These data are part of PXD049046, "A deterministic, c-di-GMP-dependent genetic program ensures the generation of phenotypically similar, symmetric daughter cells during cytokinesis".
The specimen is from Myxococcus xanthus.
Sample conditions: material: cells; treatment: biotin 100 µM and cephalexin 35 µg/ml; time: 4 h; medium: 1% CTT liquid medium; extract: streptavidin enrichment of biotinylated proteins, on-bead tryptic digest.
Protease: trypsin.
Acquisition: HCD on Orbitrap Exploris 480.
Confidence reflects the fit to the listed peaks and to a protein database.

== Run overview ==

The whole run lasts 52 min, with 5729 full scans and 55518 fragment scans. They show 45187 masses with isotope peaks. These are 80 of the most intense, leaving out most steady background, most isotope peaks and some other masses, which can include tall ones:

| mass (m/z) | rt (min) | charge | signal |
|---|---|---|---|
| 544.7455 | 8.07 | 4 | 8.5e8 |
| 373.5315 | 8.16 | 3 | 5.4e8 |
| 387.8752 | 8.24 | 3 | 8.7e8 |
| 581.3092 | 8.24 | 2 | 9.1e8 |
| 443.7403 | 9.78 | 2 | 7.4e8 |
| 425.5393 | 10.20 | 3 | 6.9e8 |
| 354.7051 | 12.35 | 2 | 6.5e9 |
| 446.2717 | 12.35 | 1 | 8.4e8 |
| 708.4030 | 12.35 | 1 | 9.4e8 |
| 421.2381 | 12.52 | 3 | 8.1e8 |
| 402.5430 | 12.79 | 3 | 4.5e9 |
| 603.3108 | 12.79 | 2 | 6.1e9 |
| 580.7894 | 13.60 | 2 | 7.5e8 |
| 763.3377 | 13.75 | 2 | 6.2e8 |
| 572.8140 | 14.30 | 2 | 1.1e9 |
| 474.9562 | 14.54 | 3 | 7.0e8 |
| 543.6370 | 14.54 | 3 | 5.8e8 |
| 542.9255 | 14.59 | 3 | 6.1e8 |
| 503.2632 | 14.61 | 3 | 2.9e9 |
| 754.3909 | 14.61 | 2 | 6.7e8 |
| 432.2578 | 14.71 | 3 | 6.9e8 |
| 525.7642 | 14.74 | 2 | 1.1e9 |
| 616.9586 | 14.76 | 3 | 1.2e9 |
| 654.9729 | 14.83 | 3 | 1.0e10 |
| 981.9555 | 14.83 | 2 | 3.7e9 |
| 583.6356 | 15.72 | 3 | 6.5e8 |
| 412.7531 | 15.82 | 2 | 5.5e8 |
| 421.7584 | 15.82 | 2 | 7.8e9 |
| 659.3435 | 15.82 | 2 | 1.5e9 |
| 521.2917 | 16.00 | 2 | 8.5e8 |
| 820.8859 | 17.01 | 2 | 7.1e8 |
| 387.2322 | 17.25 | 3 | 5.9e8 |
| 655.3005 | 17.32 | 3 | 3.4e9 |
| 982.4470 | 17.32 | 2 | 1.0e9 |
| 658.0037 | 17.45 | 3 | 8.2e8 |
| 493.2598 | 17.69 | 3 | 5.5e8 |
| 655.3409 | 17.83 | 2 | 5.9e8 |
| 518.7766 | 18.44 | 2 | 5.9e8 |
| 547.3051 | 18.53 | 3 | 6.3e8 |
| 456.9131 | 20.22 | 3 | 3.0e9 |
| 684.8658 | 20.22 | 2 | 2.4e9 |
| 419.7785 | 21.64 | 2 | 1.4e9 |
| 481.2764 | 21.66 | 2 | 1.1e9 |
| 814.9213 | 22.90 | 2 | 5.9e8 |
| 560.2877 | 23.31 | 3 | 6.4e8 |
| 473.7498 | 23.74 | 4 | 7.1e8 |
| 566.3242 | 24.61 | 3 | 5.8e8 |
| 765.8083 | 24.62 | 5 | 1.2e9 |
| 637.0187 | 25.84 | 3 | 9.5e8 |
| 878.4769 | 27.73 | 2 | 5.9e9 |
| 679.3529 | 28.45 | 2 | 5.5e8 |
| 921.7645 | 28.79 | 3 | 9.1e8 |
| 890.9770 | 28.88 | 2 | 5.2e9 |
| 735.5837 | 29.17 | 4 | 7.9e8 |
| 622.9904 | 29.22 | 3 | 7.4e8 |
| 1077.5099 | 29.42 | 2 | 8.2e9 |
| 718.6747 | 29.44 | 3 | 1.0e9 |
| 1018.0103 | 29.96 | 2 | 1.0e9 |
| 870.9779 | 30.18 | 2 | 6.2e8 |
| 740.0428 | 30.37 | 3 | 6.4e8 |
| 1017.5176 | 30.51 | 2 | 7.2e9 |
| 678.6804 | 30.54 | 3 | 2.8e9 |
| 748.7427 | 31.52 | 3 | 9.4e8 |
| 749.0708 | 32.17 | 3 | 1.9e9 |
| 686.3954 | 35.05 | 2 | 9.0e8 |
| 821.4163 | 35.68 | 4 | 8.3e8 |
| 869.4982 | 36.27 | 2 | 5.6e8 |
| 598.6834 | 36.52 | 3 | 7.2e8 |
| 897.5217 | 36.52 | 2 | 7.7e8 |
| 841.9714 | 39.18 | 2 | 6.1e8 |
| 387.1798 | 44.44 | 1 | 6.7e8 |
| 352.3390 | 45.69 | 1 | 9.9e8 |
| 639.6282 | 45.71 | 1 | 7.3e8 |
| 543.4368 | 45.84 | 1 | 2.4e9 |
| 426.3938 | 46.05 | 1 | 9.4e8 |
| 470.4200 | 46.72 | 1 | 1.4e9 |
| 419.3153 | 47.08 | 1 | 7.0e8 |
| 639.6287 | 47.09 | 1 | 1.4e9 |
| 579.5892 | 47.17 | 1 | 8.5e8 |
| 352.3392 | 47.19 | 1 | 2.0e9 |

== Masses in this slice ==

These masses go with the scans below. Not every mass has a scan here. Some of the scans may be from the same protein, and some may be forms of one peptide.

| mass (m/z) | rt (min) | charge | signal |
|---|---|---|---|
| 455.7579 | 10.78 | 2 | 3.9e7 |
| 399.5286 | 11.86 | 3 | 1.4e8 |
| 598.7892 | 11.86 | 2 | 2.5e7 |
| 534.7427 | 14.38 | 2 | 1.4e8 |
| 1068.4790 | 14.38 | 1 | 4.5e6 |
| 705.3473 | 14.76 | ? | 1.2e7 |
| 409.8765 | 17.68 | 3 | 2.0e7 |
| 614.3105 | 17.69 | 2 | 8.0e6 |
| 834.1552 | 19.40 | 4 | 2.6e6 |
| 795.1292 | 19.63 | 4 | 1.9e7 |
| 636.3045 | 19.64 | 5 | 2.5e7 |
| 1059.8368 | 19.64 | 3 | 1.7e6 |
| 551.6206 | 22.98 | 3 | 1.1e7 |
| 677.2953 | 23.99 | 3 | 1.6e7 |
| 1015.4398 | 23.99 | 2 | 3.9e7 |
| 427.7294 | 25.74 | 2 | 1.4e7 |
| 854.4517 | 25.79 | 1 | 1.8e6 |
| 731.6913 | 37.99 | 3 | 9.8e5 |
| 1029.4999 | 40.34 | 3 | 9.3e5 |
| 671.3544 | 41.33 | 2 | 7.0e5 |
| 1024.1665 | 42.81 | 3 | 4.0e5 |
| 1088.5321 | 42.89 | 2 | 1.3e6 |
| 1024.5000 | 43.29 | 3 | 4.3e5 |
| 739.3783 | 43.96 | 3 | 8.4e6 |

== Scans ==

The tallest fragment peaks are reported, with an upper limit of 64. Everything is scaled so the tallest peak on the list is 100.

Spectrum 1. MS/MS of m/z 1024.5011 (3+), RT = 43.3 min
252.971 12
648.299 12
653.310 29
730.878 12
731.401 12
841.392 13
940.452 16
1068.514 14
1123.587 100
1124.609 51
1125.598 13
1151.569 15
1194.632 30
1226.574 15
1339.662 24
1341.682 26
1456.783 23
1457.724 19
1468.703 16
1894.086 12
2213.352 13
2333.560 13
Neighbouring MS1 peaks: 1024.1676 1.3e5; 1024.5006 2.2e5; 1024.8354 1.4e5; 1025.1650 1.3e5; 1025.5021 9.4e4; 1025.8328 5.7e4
Peaks accounted for: 653.310 is y5, 841.392 is b7, 940.452 is b8, 1068.514 is b10, 1123.587 is y9, 1151.569 is b11-H2O, 1194.632 is y10, 1226.574 is b12, 1339.662 is b13, 1341.682 is y11, 1468.703 is b14
Candidate: LTDHLTC(cam)VGATGLEM(ox)GGFAPFLLAMEFR isolated at M+1
How sure: 0.90
Other candidates: none
Source protein: NADH-quinone oxidoreductase subunit D (nuoD, Q1D8S7)

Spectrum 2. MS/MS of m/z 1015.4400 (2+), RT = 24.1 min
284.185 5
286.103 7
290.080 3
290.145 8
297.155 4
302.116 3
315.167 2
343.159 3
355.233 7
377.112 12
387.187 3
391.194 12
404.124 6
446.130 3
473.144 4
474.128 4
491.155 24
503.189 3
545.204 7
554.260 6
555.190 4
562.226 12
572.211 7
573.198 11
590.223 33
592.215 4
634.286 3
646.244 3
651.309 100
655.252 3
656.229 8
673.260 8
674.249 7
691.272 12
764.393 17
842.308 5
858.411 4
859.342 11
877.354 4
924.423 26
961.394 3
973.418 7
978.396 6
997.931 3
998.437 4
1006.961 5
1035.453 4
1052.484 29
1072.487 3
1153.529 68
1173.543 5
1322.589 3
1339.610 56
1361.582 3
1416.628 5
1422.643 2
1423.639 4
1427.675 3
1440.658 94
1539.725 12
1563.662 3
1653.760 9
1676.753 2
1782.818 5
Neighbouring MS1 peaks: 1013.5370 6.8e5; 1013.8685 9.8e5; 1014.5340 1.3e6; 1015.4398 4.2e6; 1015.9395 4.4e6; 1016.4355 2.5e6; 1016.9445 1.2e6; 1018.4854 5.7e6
Peaks accounted for: 290.080 is C(cam)E internal, 290.145 is y2, 297.155 is NVT-H2O internal, 315.167 is NVT internal, 343.159 is ENV internal, 377.112 is b3, 391.194 is y3, 404.124 is C(cam)EN internal, 473.144 is b4-H2O, 474.128 is b4-NH3, 491.155 is b4, 503.189 is C(cam)ENV internal, 554.260 is y4, 562.226 is a5, 572.211 is b5-H2O, 573.198 is b5-NH3, 590.223 is b5, 634.286 is y5-NH3, 651.309 is y5, 673.260 is b6-H2O, 674.249 is b6-NH3, 691.272 is b6, 764.393 is y6, 859.342 is b7-H2O, 877.354 is b7, 924.423 is y7, 978.396 is b8, 1035.453 is y8-NH3, 1052.484 is y8, 1153.529 is y9, 1322.589 is y10-NH3, 1339.610 is y10, 1422.643 is y11-H2O, 1423.639 is y11-NH3, 1440.658 is y11, 1539.725 is y12, 1653.760 is y13, 1782.818 is y14
Candidate: SC(cam)ENVTWTQC(cam)LPYTDR
How sure: 0.99
Other candidates: none
Source protein: NADH-quinone oxidoreductase subunit D (nuoD, Q1D8S7)

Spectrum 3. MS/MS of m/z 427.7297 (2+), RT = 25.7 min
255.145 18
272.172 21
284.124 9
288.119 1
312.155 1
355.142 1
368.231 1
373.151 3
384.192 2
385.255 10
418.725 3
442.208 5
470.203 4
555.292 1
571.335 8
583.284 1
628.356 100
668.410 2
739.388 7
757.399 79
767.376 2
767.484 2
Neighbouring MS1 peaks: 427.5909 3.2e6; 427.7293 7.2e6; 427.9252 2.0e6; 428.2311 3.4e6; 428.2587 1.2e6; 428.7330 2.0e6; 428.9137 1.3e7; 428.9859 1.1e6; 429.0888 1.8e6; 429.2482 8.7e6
Peaks accounted for: 255.145 is y2-NH3, 272.172 is y2, 284.124 is b3, 355.142 is EGW-H2O internal, 368.231 is y3-NH3, 373.151 is EGW internal, 385.255 is y3, 418.725 is precursor-H2O 2+, 442.208 is a4, 470.203 is b4, 555.292 is a5, 571.335 is y4, 583.284 is b5, 628.356 is y5, 739.388 is y6-H2O, 757.399 is y6
Candidate: PEGWIPR
How sure: 0.99
Other candidates: none
Source protein: NADH-quinone oxidoreductase subunit D (nuoD, Q1D8S7)

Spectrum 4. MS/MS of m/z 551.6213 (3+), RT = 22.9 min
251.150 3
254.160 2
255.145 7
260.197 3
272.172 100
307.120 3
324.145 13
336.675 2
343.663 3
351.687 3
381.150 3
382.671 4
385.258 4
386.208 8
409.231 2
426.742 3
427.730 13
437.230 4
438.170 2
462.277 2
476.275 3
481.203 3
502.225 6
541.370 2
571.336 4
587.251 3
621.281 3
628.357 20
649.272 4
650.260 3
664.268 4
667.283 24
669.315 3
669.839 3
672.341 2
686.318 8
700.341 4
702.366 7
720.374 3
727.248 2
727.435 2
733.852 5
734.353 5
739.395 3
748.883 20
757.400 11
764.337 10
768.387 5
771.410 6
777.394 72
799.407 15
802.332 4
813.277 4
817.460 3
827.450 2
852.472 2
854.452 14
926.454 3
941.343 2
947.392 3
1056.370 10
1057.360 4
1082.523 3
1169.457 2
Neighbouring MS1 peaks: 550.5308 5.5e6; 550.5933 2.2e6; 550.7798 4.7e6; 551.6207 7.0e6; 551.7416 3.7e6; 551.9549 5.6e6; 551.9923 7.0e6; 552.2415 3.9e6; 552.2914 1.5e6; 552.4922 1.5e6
Compared with scan 3, this peptide measures about 798.40 Da heavier. The peaks in common include that scan's y2, y3, y4, y5 and y6. Moved by the same mass: scan 3's b3 to 1082.523 (b11 here).
Peaks accounted for: 254.160 is y2-H2O, 255.145 is y2-NH3, 272.172 is y2, 343.663 is b7 2+, 385.258 is y3, 427.730 is y7 2+, 571.336 is y4, 628.357 is y5, 686.318 is b7, 720.374 is y12 2+, 739.395 is y6-H2O, 748.883 is y13 2+, 757.400 is y6, 768.387 is y14-H2O 2+, 771.410 is a8, 777.394 is y14 2+, 799.407 is b8, 854.452 is y7, 1082.523 is b11
Candidate: VGGSNRDLPEGWIPR
How sure: 0.99
Other candidates: none
Source protein: NADH-quinone oxidoreductase subunit D (nuoD, Q1D8S7)
Probable second peptide in the scan: WHLDDPLDQHGC(cam)EVDDPR, 4+, precursor 551.74. Ions: 324.145 is b2, 437.230 is b3, 502.225 is y4, 667.283 is b5, 764.337 is b6, 947.392 is y8

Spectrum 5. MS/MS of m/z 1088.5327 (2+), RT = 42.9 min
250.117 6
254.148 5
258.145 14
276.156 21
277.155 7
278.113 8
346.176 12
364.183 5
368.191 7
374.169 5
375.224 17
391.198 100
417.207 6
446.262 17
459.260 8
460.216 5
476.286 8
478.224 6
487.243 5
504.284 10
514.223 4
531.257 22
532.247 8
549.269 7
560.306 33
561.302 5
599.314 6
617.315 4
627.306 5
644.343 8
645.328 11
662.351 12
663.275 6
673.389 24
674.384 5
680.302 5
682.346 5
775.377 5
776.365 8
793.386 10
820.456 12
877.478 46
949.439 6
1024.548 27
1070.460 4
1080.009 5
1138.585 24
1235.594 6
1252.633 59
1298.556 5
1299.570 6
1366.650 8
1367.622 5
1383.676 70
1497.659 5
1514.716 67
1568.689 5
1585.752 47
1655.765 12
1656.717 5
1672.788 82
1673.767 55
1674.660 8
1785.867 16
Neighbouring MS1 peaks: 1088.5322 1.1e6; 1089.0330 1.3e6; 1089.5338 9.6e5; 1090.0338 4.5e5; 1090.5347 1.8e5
Peaks accounted for: 250.117 is NY-CO internal, 258.145 is y2-H2O, 276.156 is y2, 277.155 is YL internal, 278.113 is NY internal, 374.169 is b3-NH3, 375.224 is y3, 391.198 is b3, 446.262 is y4, 476.286 is a4, 504.284 is b4, 560.306 is y5, 644.343 is b6-H2O, 645.328 is b6-NH3, 662.351 is b6, 673.389 is y6, 775.377 is b7-H2O, 776.365 is b7-NH3, 793.386 is b7, 820.456 is y7, 877.478 is y8, 1024.548 is y9, 1138.585 is y10, 1252.633 is y11, 1366.650 is y12-NH3, 1383.676 is y12, 1514.716 is y13, 1585.752 is y14, 1655.765 is y15-NH3, 1672.788 is y15, 1785.867 is y16
Candidate: LNYLSAMMNNFGFLNAVEK
How sure: 0.99
Other candidates: none
Source protein: NADH-quinone oxidoreductase subunit D (nuoD, Q1D8S7)

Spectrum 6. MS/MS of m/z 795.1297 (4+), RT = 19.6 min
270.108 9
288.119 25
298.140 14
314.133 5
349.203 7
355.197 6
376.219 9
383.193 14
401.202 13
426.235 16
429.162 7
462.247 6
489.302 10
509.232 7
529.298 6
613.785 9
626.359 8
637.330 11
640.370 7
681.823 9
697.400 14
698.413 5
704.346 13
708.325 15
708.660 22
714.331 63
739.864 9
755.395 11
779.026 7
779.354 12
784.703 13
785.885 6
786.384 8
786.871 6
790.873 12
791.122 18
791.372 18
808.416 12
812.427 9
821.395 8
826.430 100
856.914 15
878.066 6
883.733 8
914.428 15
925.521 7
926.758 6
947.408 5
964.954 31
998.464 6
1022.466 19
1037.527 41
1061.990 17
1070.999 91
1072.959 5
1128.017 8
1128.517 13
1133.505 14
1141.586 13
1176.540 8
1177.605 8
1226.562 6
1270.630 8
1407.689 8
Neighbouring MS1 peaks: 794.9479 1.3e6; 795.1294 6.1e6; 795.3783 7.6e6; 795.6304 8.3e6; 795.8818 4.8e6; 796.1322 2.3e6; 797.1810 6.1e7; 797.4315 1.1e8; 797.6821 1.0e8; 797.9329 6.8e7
Peaks accounted for: 270.108 is b3-H2O, 288.119 is b3, 298.140 is PEA internal, 314.133 is PDT internal, 349.203 is y6 2+, 355.197 is KPE internal, 376.219 is y3, 383.193 is b4-H2O, 401.202 is b4, 426.235 is KPEA internal, 429.162 is PDTD internal, 462.247 is b9 2+, 489.302 is y4, 509.232 is PEAPN internal, 529.298 is b5, 697.400 is y6, 704.346 is y12 2+, 708.660 is b20 3+, 714.331 is y19 3+, 739.864 is y13 2+, 755.395 is b7, 784.703 is y21 3+, 790.873 is precursor-NH3 4+, 791.122 is precursor-NH3 4+ isotope, 791.372 is precursor-NH3 4+ 2nd isotope, 808.416 is b8-H2O, 812.427 is y7, 821.395 is y14 2+, 826.430 is b8, 856.914 is y15 2+, 883.733 is y24 3+, 914.428 is y16 2+, 964.954 is y17 2+, 1022.466 is y18 2+, 1037.527 is b10, 1061.990 is y19-H2O 2+, 1070.999 is y19 2+, 1128.017 is y20 2+, 1128.517 is y20 2+ isotope, 1141.586 is y10, 1176.540 is y21 2+, 1270.630 is y11, 1407.689 is y12
Candidate: ADTLKPEAPNPDTDAYAHESELDAHLQTK
How sure: 0.99
Other candidates: none
Source protein: NADH-quinone oxidoreductase subunit D (nuoD, Q1D8S7)

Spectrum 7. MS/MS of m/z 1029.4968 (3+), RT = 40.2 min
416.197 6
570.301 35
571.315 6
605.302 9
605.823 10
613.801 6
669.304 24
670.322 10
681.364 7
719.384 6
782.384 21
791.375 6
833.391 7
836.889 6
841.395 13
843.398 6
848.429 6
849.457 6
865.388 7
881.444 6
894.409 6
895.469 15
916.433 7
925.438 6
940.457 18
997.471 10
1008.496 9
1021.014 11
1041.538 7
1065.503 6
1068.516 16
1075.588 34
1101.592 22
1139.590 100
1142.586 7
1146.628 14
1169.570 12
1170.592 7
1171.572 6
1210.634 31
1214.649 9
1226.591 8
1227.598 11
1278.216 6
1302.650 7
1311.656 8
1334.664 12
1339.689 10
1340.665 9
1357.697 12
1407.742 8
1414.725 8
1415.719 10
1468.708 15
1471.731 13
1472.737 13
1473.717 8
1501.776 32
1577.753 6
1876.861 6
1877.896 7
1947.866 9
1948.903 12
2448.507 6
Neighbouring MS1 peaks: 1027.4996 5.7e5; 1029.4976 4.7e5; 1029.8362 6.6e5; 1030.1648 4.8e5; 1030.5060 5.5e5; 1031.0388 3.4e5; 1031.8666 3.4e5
Peaks accounted for: 570.301 is y9 2+, 605.302 is y5-CH4SO, 605.823 is y10 2+, 613.801 is b12 2+, 669.304 is y5, 681.364 is b6, 782.384 is y6, 836.889 is b16 2+, 841.395 is b7, 865.388 is b17 2+, 895.469 is y7, 940.457 is b8, 997.471 is b9, 1065.503 is y20-NH3 2+, 1068.516 is b10, 1139.590 is y9, 1146.628 is y10-CH4SO, 1169.570 is b11, 1210.634 is y10, 1226.591 is b12, 1227.598 is b12 isotope, 1339.689 is b13, 1340.665 is y11-NH3, 1357.697 is y11, 1407.742 is y13-CH4SO, 1414.725 is y12, 1415.719 is y12 isotope, 1468.708 is b14, 1471.731 is y13, 1472.737 is y13 isotope, 1876.861 is b18, 1947.866 is b19
Candidate: LTDHLTC(cam)VGATGLEM(ox)GGFAPFLLAM(ox)EFR
How sure: 0.99
Other candidates: none
Source protein: NADH-quinone oxidoreductase subunit D (nuoD, Q1D8S7)

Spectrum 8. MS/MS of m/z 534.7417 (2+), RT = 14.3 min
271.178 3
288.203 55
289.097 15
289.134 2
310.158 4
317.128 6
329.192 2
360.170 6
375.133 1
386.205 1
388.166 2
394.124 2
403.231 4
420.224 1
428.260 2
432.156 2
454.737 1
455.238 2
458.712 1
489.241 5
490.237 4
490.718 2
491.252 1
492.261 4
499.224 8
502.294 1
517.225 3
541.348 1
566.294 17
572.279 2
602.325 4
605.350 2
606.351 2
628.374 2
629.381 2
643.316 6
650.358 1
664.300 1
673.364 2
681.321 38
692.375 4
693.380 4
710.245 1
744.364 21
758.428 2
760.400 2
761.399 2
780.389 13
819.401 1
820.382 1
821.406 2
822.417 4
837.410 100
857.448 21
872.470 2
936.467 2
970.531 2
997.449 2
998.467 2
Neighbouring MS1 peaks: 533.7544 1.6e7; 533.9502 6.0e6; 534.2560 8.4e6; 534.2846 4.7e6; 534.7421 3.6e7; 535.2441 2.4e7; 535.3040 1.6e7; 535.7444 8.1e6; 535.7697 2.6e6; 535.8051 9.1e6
Peaks accounted for: 271.178 is y2-NH3, 288.203 is y2, 289.097 is b3, 317.128 is C(cam)GV internal, 360.170 is a4, 386.205 is y3-NH3, 388.166 is b4, 394.124 is DYD internal, 403.231 is y3, 432.156 is C(cam)GVD internal, 499.224 is y8 2+, 566.294 is y4, 664.300 is y5-NH3, 681.321 is y5, 780.389 is y6, 819.401 is y7-H2O, 820.382 is y7-NH3, 837.410 is y7, 997.449 is y8
Candidate: AC(cam)GVDYDIR
How sure: 0.99
Other candidates: none
Source protein: NADH-quinone oxidoreductase subunit D (nuoD, Q1D8S7)
Probable second peptide in the scan: VLITANEGPR, 2+, precursor 535.30. Ions: 329.192 is y3, 572.279 is y5, 643.316 is y6, 744.364 is y7, 857.448 is y8, 970.531 is y9

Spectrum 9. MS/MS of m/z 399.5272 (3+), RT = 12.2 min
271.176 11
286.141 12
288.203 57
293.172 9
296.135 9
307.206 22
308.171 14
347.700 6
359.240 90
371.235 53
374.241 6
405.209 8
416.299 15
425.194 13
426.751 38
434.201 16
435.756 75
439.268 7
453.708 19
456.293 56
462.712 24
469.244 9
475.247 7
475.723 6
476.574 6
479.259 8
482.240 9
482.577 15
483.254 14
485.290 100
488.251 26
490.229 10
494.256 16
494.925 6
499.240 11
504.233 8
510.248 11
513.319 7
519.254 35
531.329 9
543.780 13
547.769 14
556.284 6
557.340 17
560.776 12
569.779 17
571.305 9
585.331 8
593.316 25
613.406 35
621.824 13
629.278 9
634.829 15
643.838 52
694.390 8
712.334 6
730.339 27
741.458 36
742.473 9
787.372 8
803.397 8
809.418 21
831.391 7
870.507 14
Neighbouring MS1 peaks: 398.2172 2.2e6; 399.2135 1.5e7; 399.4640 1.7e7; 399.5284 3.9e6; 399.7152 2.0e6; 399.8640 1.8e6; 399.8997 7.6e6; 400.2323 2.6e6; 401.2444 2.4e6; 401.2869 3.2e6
Relative to scan 8, this peptide measures about 128.09 Da heavier. Shifted by that mass: scan 8's y2 to 416.299 (y3 here), y3 to 531.329 (y4 here), y4 to 694.390 (y5 here), y5 to 809.418 (y6 here).
Peaks accounted for: 347.700 is y5 2+, 405.209 is y6 2+, 416.299 is y3, 483.254 is y8 2+, 513.319 is y4-H2O, 531.329 is y4, 694.390 is y5, 809.418 is y6
Candidate: AC(cam)GVDYDIRK
How sure: 0.90
Other candidates: none
Source protein: NADH-quinone oxidoreductase subunit D (nuoD, Q1D8S7)
Probable second peptide in the scan: IGHTVEREDTPAIR, 4+, precursor 399.21. Ions: 288.203 is y2, 308.171 is b3, 359.240 is y3, 456.293 is y4, 557.340 is y5

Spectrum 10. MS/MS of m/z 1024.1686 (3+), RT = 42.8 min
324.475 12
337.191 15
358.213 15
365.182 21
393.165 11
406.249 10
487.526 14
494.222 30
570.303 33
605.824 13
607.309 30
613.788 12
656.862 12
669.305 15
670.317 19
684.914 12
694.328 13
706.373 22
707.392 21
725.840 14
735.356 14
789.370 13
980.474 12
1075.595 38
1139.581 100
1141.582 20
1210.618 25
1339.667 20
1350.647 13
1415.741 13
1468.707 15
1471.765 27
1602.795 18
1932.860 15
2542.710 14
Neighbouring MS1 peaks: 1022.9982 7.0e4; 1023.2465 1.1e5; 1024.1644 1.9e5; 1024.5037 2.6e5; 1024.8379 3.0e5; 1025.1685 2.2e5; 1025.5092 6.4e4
Compared with scan 7, this peptide measures about 15.98 Da lighter. Shared peaks include that scan's b12 2+, b13, b14, y5, y9, y9 2+, y10 and y10 2+.
Peaks accounted for: 358.213 is PFL internal, 570.303 is y9 2+, 605.824 is y10 2+, 613.788 is b12 2+, 669.305 is y5, 725.840 is b14-H2O 2+, 1075.595 is y9-CH4SO, 1139.581 is y9, 1210.618 is y10, 1339.667 is b13, 1468.707 is b14, 1471.765 is y13, 1602.795 is y14
Candidate: LTDHLTC(cam)VGATGLEMGGFAPFLLAM(ox)EFR
How sure: 0.90
Other candidates: none
Source protein: NADH-quinone oxidoreductase subunit D (nuoD, Q1D8S7)

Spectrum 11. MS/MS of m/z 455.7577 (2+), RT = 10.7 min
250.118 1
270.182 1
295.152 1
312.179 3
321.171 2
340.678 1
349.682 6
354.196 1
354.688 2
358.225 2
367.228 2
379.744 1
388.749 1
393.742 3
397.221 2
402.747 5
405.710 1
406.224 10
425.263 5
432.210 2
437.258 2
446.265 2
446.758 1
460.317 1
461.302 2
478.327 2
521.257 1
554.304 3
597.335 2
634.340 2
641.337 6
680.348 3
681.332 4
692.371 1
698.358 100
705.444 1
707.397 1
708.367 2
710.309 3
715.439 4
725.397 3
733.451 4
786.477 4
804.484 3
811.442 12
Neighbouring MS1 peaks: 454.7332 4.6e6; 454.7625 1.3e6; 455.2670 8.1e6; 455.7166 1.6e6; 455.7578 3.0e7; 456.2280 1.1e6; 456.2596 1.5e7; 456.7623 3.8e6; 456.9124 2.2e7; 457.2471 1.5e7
Peaks accounted for: 270.182 is b3, 295.152 is y2-NH3, 312.179 is y2, 321.171 is y5 2+, 340.678 is y6-H2O 2+, 349.682 is y6 2+, 397.221 is y7-H2O 2+, 406.224 is y7 2+, 425.263 is y3, 446.758 is precursor-H2O 2+, 554.304 is y4, 641.337 is y5, 680.348 is y6-H2O, 681.332 is y6-NH3, 698.358 is y6, 811.442 is y7
Candidate: VIGSELHR
How sure: 0.99
Other candidates: none
Source protein: NADH-quinone oxidoreductase subunit D (nuoD, Q1D8S7)

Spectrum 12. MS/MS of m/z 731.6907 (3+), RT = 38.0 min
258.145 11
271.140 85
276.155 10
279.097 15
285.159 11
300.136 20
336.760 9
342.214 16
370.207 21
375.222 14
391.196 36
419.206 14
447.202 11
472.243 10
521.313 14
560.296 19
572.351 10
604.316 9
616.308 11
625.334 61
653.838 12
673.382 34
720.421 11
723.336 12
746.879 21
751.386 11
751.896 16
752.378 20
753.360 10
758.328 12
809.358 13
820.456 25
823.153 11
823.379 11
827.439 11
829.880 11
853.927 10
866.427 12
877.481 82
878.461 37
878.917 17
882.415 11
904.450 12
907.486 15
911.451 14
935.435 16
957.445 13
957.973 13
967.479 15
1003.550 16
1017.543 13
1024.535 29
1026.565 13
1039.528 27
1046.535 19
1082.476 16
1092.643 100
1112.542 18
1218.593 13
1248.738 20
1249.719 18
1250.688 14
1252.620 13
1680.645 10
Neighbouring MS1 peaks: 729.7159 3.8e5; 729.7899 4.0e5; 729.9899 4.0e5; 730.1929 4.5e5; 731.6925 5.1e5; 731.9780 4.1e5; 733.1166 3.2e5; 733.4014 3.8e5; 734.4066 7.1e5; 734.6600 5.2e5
Peaks accounted for: 258.145 is y2-H2O, 276.155 is y2, 375.222 is y3, 391.196 is b3, 560.296 is y5, 673.382 is y6, 820.456 is y7, 877.481 is y8, 1024.535 is y9, 1252.620 is y11
Candidate: LNYLSAMM(ox)NNFGFLNAVEK isolated at M+1
How sure: 0.55
Other candidates: LNYLSAM(ox)MNNFGFLNAVEK isolated at M+1, 0.45
Source protein: NADH-quinone oxidoreductase subunit D (nuoD, Q1D8S7)

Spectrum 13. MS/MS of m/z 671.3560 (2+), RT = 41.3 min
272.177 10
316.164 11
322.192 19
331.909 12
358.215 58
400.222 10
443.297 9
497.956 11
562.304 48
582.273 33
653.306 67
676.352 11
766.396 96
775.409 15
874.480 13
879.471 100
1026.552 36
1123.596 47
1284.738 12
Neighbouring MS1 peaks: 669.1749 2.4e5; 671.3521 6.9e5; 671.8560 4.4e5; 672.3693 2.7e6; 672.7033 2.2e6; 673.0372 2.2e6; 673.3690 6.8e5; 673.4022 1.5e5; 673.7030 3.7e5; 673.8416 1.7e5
Peaks accounted for: 316.164 is b3, 322.192 is y2, 358.215 is PFL internal, 562.304 is y9 2+, 582.273 is y4, 653.306 is y5, 766.396 is y6, 879.471 is y7, 1026.552 is y8, 1123.596 is y9
Candidate: FAPFLLAMEFR
How sure: 0.99
Other candidates: none
Source protein: NADH-quinone oxidoreductase subunit D (nuoD, Q1D8S7)

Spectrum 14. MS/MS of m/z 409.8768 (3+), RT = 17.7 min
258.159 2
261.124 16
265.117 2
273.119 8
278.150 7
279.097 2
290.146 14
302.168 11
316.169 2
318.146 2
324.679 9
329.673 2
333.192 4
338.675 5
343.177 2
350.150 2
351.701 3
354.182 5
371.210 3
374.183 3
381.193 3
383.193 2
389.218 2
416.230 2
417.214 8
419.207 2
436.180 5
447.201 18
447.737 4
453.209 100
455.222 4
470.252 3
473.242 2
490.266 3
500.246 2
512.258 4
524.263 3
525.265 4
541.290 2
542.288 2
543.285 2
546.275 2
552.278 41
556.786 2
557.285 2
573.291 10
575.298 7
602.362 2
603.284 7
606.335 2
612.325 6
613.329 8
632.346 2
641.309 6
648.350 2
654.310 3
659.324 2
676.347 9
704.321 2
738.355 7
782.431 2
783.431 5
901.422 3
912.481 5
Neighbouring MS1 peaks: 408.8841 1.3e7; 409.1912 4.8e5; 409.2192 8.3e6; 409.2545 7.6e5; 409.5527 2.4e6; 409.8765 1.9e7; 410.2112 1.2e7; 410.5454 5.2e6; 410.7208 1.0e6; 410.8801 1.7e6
Peaks accounted for: 261.124 is PY internal, 273.119 is y2-NH3, 279.097 is YD internal, 290.146 is y2, 329.673 is b5-H2O 2+, 338.675 is b5 2+, 350.150 is YW internal, 389.218 is KPY internal, 436.180 is y3-NH3, 447.201 is PYW internal, 453.209 is y3, 473.242 is b4-NH3, 490.266 is b4, 546.275 is PYWV internal, 552.278 is y4, 575.298 is KPYW internal, 648.350 is a5, 659.324 is b5-NH3, 676.347 is b5, 738.355 is y5, 901.422 is y6
Candidate: TKPYWVYDR
How sure: 0.99
Other candidates: none
Source protein: NADH-quinone oxidoreductase subunit D (nuoD, Q1D8S7)
Probable second peptide in the scan: IAEEGIAAHWK, 3+, precursor 408.88. Ions: 333.192 is y2, 470.252 is y3, 541.290 is y4, 612.325 is y5, 782.431 is y7

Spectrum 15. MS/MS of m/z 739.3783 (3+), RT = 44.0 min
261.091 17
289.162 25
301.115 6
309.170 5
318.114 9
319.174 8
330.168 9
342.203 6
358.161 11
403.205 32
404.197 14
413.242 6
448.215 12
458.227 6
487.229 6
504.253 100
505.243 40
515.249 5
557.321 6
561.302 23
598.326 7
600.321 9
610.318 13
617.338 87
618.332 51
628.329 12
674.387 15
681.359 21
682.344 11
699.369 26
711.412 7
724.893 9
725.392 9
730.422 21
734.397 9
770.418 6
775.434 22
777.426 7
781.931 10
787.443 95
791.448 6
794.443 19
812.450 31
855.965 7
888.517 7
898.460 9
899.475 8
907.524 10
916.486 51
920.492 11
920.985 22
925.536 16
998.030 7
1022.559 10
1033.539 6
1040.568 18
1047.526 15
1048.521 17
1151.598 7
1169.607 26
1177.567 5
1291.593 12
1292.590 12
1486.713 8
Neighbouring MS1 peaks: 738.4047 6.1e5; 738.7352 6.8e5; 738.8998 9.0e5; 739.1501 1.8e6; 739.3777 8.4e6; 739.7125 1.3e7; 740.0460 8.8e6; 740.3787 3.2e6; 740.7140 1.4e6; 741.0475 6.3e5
Peaks accounted for: 261.091 is EM internal, 289.162 is y2, 301.115 is DQG internal, 309.170 is y5 2+, 318.114 is MEG internal, 330.168 is b3, 342.203 is LLD internal, 358.161 is LDE internal, 403.205 is y3, 413.242 is ALLD internal, 458.227 is b4, 487.229 is y4-NH3, 504.253 is y4, 515.249 is b5, 610.318 is b6-H2O, 617.338 is y5, 628.329 is b6, 681.359 is b7-H2O, 682.344 is b7-NH3, 699.369 is b7, 730.422 is y6, 770.418 is y7-NH3, 787.443 is y7, 794.443 is b8-H2O, 812.450 is b8, 907.524 is b9-H2O, 916.486 is y8, 925.536 is b9, 1022.559 is b10-H2O, 1040.568 is b10, 1047.526 is y9, 1048.521 is y9 isotope, 1151.598 is b11-H2O, 1169.607 is b11, 1291.593 is y11, 1292.590 is y11 isotope, 1486.713 is b14
Candidate: TLDQGLALLDEMEGLLTNNR
How sure: 0.99
Other candidates: none
Source protein: NADH-quinone oxidoreductase subunit D (nuoD, Q1D8S7)

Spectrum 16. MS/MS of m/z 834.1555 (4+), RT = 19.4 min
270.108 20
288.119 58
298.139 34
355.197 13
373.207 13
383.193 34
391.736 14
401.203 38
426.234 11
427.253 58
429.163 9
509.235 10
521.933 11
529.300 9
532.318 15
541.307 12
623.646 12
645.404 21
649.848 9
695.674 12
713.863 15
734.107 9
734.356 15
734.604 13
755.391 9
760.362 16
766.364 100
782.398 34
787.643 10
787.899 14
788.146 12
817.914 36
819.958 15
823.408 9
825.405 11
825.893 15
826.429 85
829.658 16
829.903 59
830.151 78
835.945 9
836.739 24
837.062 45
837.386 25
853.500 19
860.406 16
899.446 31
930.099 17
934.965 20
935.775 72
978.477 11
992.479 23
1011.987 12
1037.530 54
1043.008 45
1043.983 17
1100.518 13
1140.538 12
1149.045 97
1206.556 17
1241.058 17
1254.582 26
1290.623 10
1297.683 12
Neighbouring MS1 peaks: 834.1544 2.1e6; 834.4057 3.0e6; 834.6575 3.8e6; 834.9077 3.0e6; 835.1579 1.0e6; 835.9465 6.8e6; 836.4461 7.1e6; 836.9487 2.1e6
Compared with scan 6, the neutral mass is about 156.10 Da heavier. The peaks in common include scan 6's b3, b4, b5, b7, b8 and b10. Moved by the same mass, divided by the ion's charge: scan 6's y3 to 532.318 (y4 here), y4 to 645.404 (y5 here), y6 to 853.500 (y7 here), y6 2+ to 427.253 (y7 2+ here), y10 to 1297.683 (y11 here).
Peaks accounted for: 270.108 is b3-H2O, 288.119 is b3, 298.139 is PEA internal, 355.197 is KPE internal, 373.207 is a4, 383.193 is b4-H2O, 391.736 is y6 2+, 401.203 is b4, 426.234 is KPEA internal, 427.253 is y7 2+, 429.163 is PDTD internal, 509.235 is PEAPN internal, 521.933 is y13 3+, 529.300 is b5, 532.318 is y4, 541.307 is y9 2+, 623.646 is y16 3+, 645.404 is y5, 695.674 is y18 3+, 713.863 is y12 2+, 755.391 is b7, 766.364 is y20 3+, 782.398 is y13 2+, 787.643 is y28 4+, 787.899 is y28 4+ isotope, 788.146 is y28 4+ 2nd isotope, 817.914 is y14 2+, 826.429 is b8, 829.658 is precursor-H2O 4+, 829.903 is precursor-NH3 4+, 830.151 is precursor-NH3 4+ isotope, 836.739 is y22 3+, 853.500 is y7, 860.406 is y23 3+, 899.446 is y15 2+, 934.965 is y16 2+, 935.775 is y25 3+, 978.477 is y26 3+, 992.479 is y17 2+, 1037.530 is b10, 1043.008 is y18 2+, 1100.518 is y19 2+, 1140.538 is y20-NH3 2+, 1149.045 is y20 2+, 1241.058 is b23 2+, 1254.582 is y22 2+, 1297.683 is y11
Candidate: ADTLKPEAPNPDTDAYAHESELDAHLQTKR
How sure: 0.99
Other candidates: none
Source protein: NADH-quinone oxidoreductase subunit D (nuoD, Q1D8S7)

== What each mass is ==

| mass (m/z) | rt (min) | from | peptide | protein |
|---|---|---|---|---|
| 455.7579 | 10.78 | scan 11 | VIGSELHR | nuoD |
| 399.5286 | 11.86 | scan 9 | AC(cam)GVDYDIRK | nuoD |
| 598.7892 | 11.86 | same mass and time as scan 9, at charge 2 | AC(cam)GVDYDIRK | nuoD |
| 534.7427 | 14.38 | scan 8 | AC(cam)GVDYDIR | nuoD |
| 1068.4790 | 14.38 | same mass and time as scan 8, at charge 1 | AC(cam)GVDYDIR | nuoD |
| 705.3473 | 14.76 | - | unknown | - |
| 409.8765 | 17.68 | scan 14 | TKPYWVYDR | nuoD |
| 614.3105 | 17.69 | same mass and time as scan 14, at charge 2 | TKPYWVYDR | nuoD |
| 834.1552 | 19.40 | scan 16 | ADTLKPEAPNPDTDAYAHESELDAHLQTKR | nuoD |
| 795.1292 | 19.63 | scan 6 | ADTLKPEAPNPDTDAYAHESELDAHLQTK | nuoD |
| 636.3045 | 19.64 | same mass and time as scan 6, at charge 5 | ADTLKPEAPNPDTDAYAHESELDAHLQTK | nuoD |
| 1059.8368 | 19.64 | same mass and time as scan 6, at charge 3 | ADTLKPEAPNPDTDAYAHESELDAHLQTK | nuoD |
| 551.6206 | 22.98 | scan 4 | VGGSNRDLPEGWIPR | nuoD |
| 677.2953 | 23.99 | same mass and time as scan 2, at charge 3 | SC(cam)ENVTWTQC(cam)LPYTDR | nuoD |
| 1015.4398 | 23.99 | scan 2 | SC(cam)ENVTWTQC(cam)LPYTDR | nuoD |
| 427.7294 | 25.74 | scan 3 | PEGWIPR | nuoD |
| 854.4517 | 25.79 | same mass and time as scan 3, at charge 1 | PEGWIPR | nuoD |
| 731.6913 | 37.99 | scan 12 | LNYLSAMM(ox)NNFGFLNAVEK isolated at M+1 (site uncertain) | nuoD |
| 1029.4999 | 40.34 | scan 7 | LTDHLTC(cam)VGATGLEM(ox)GGFAPFLLAM(ox)EFR | nuoD |
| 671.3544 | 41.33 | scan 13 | FAPFLLAMEFR | nuoD |
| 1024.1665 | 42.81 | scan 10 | LTDHLTC(cam)VGATGLEMGGFAPFLLAM(ox)EFR | nuoD |
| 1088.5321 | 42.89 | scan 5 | LNYLSAMMNNFGFLNAVEK | nuoD |
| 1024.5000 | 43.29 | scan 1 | LTDHLTC(cam)VGATGLEM(ox)GGFAPFLLAMEFR isolated at M+1 | nuoD |
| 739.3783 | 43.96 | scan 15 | TLDQGLALLDEMEGLLTNNR | nuoD |

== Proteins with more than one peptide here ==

- Scans 1, 2, 3, 4, 5, 6, 7, 8, 9, 10, 11, 12, 13, 14, 15 and 16: 13 peptides of NADH-quinone oxidoreductase subunit D (nuoD, Q1D8S7). These scans cover residues 2-31, 75-109, 124-159, 181-195, 199-218 and 247-265 of its 415 residues.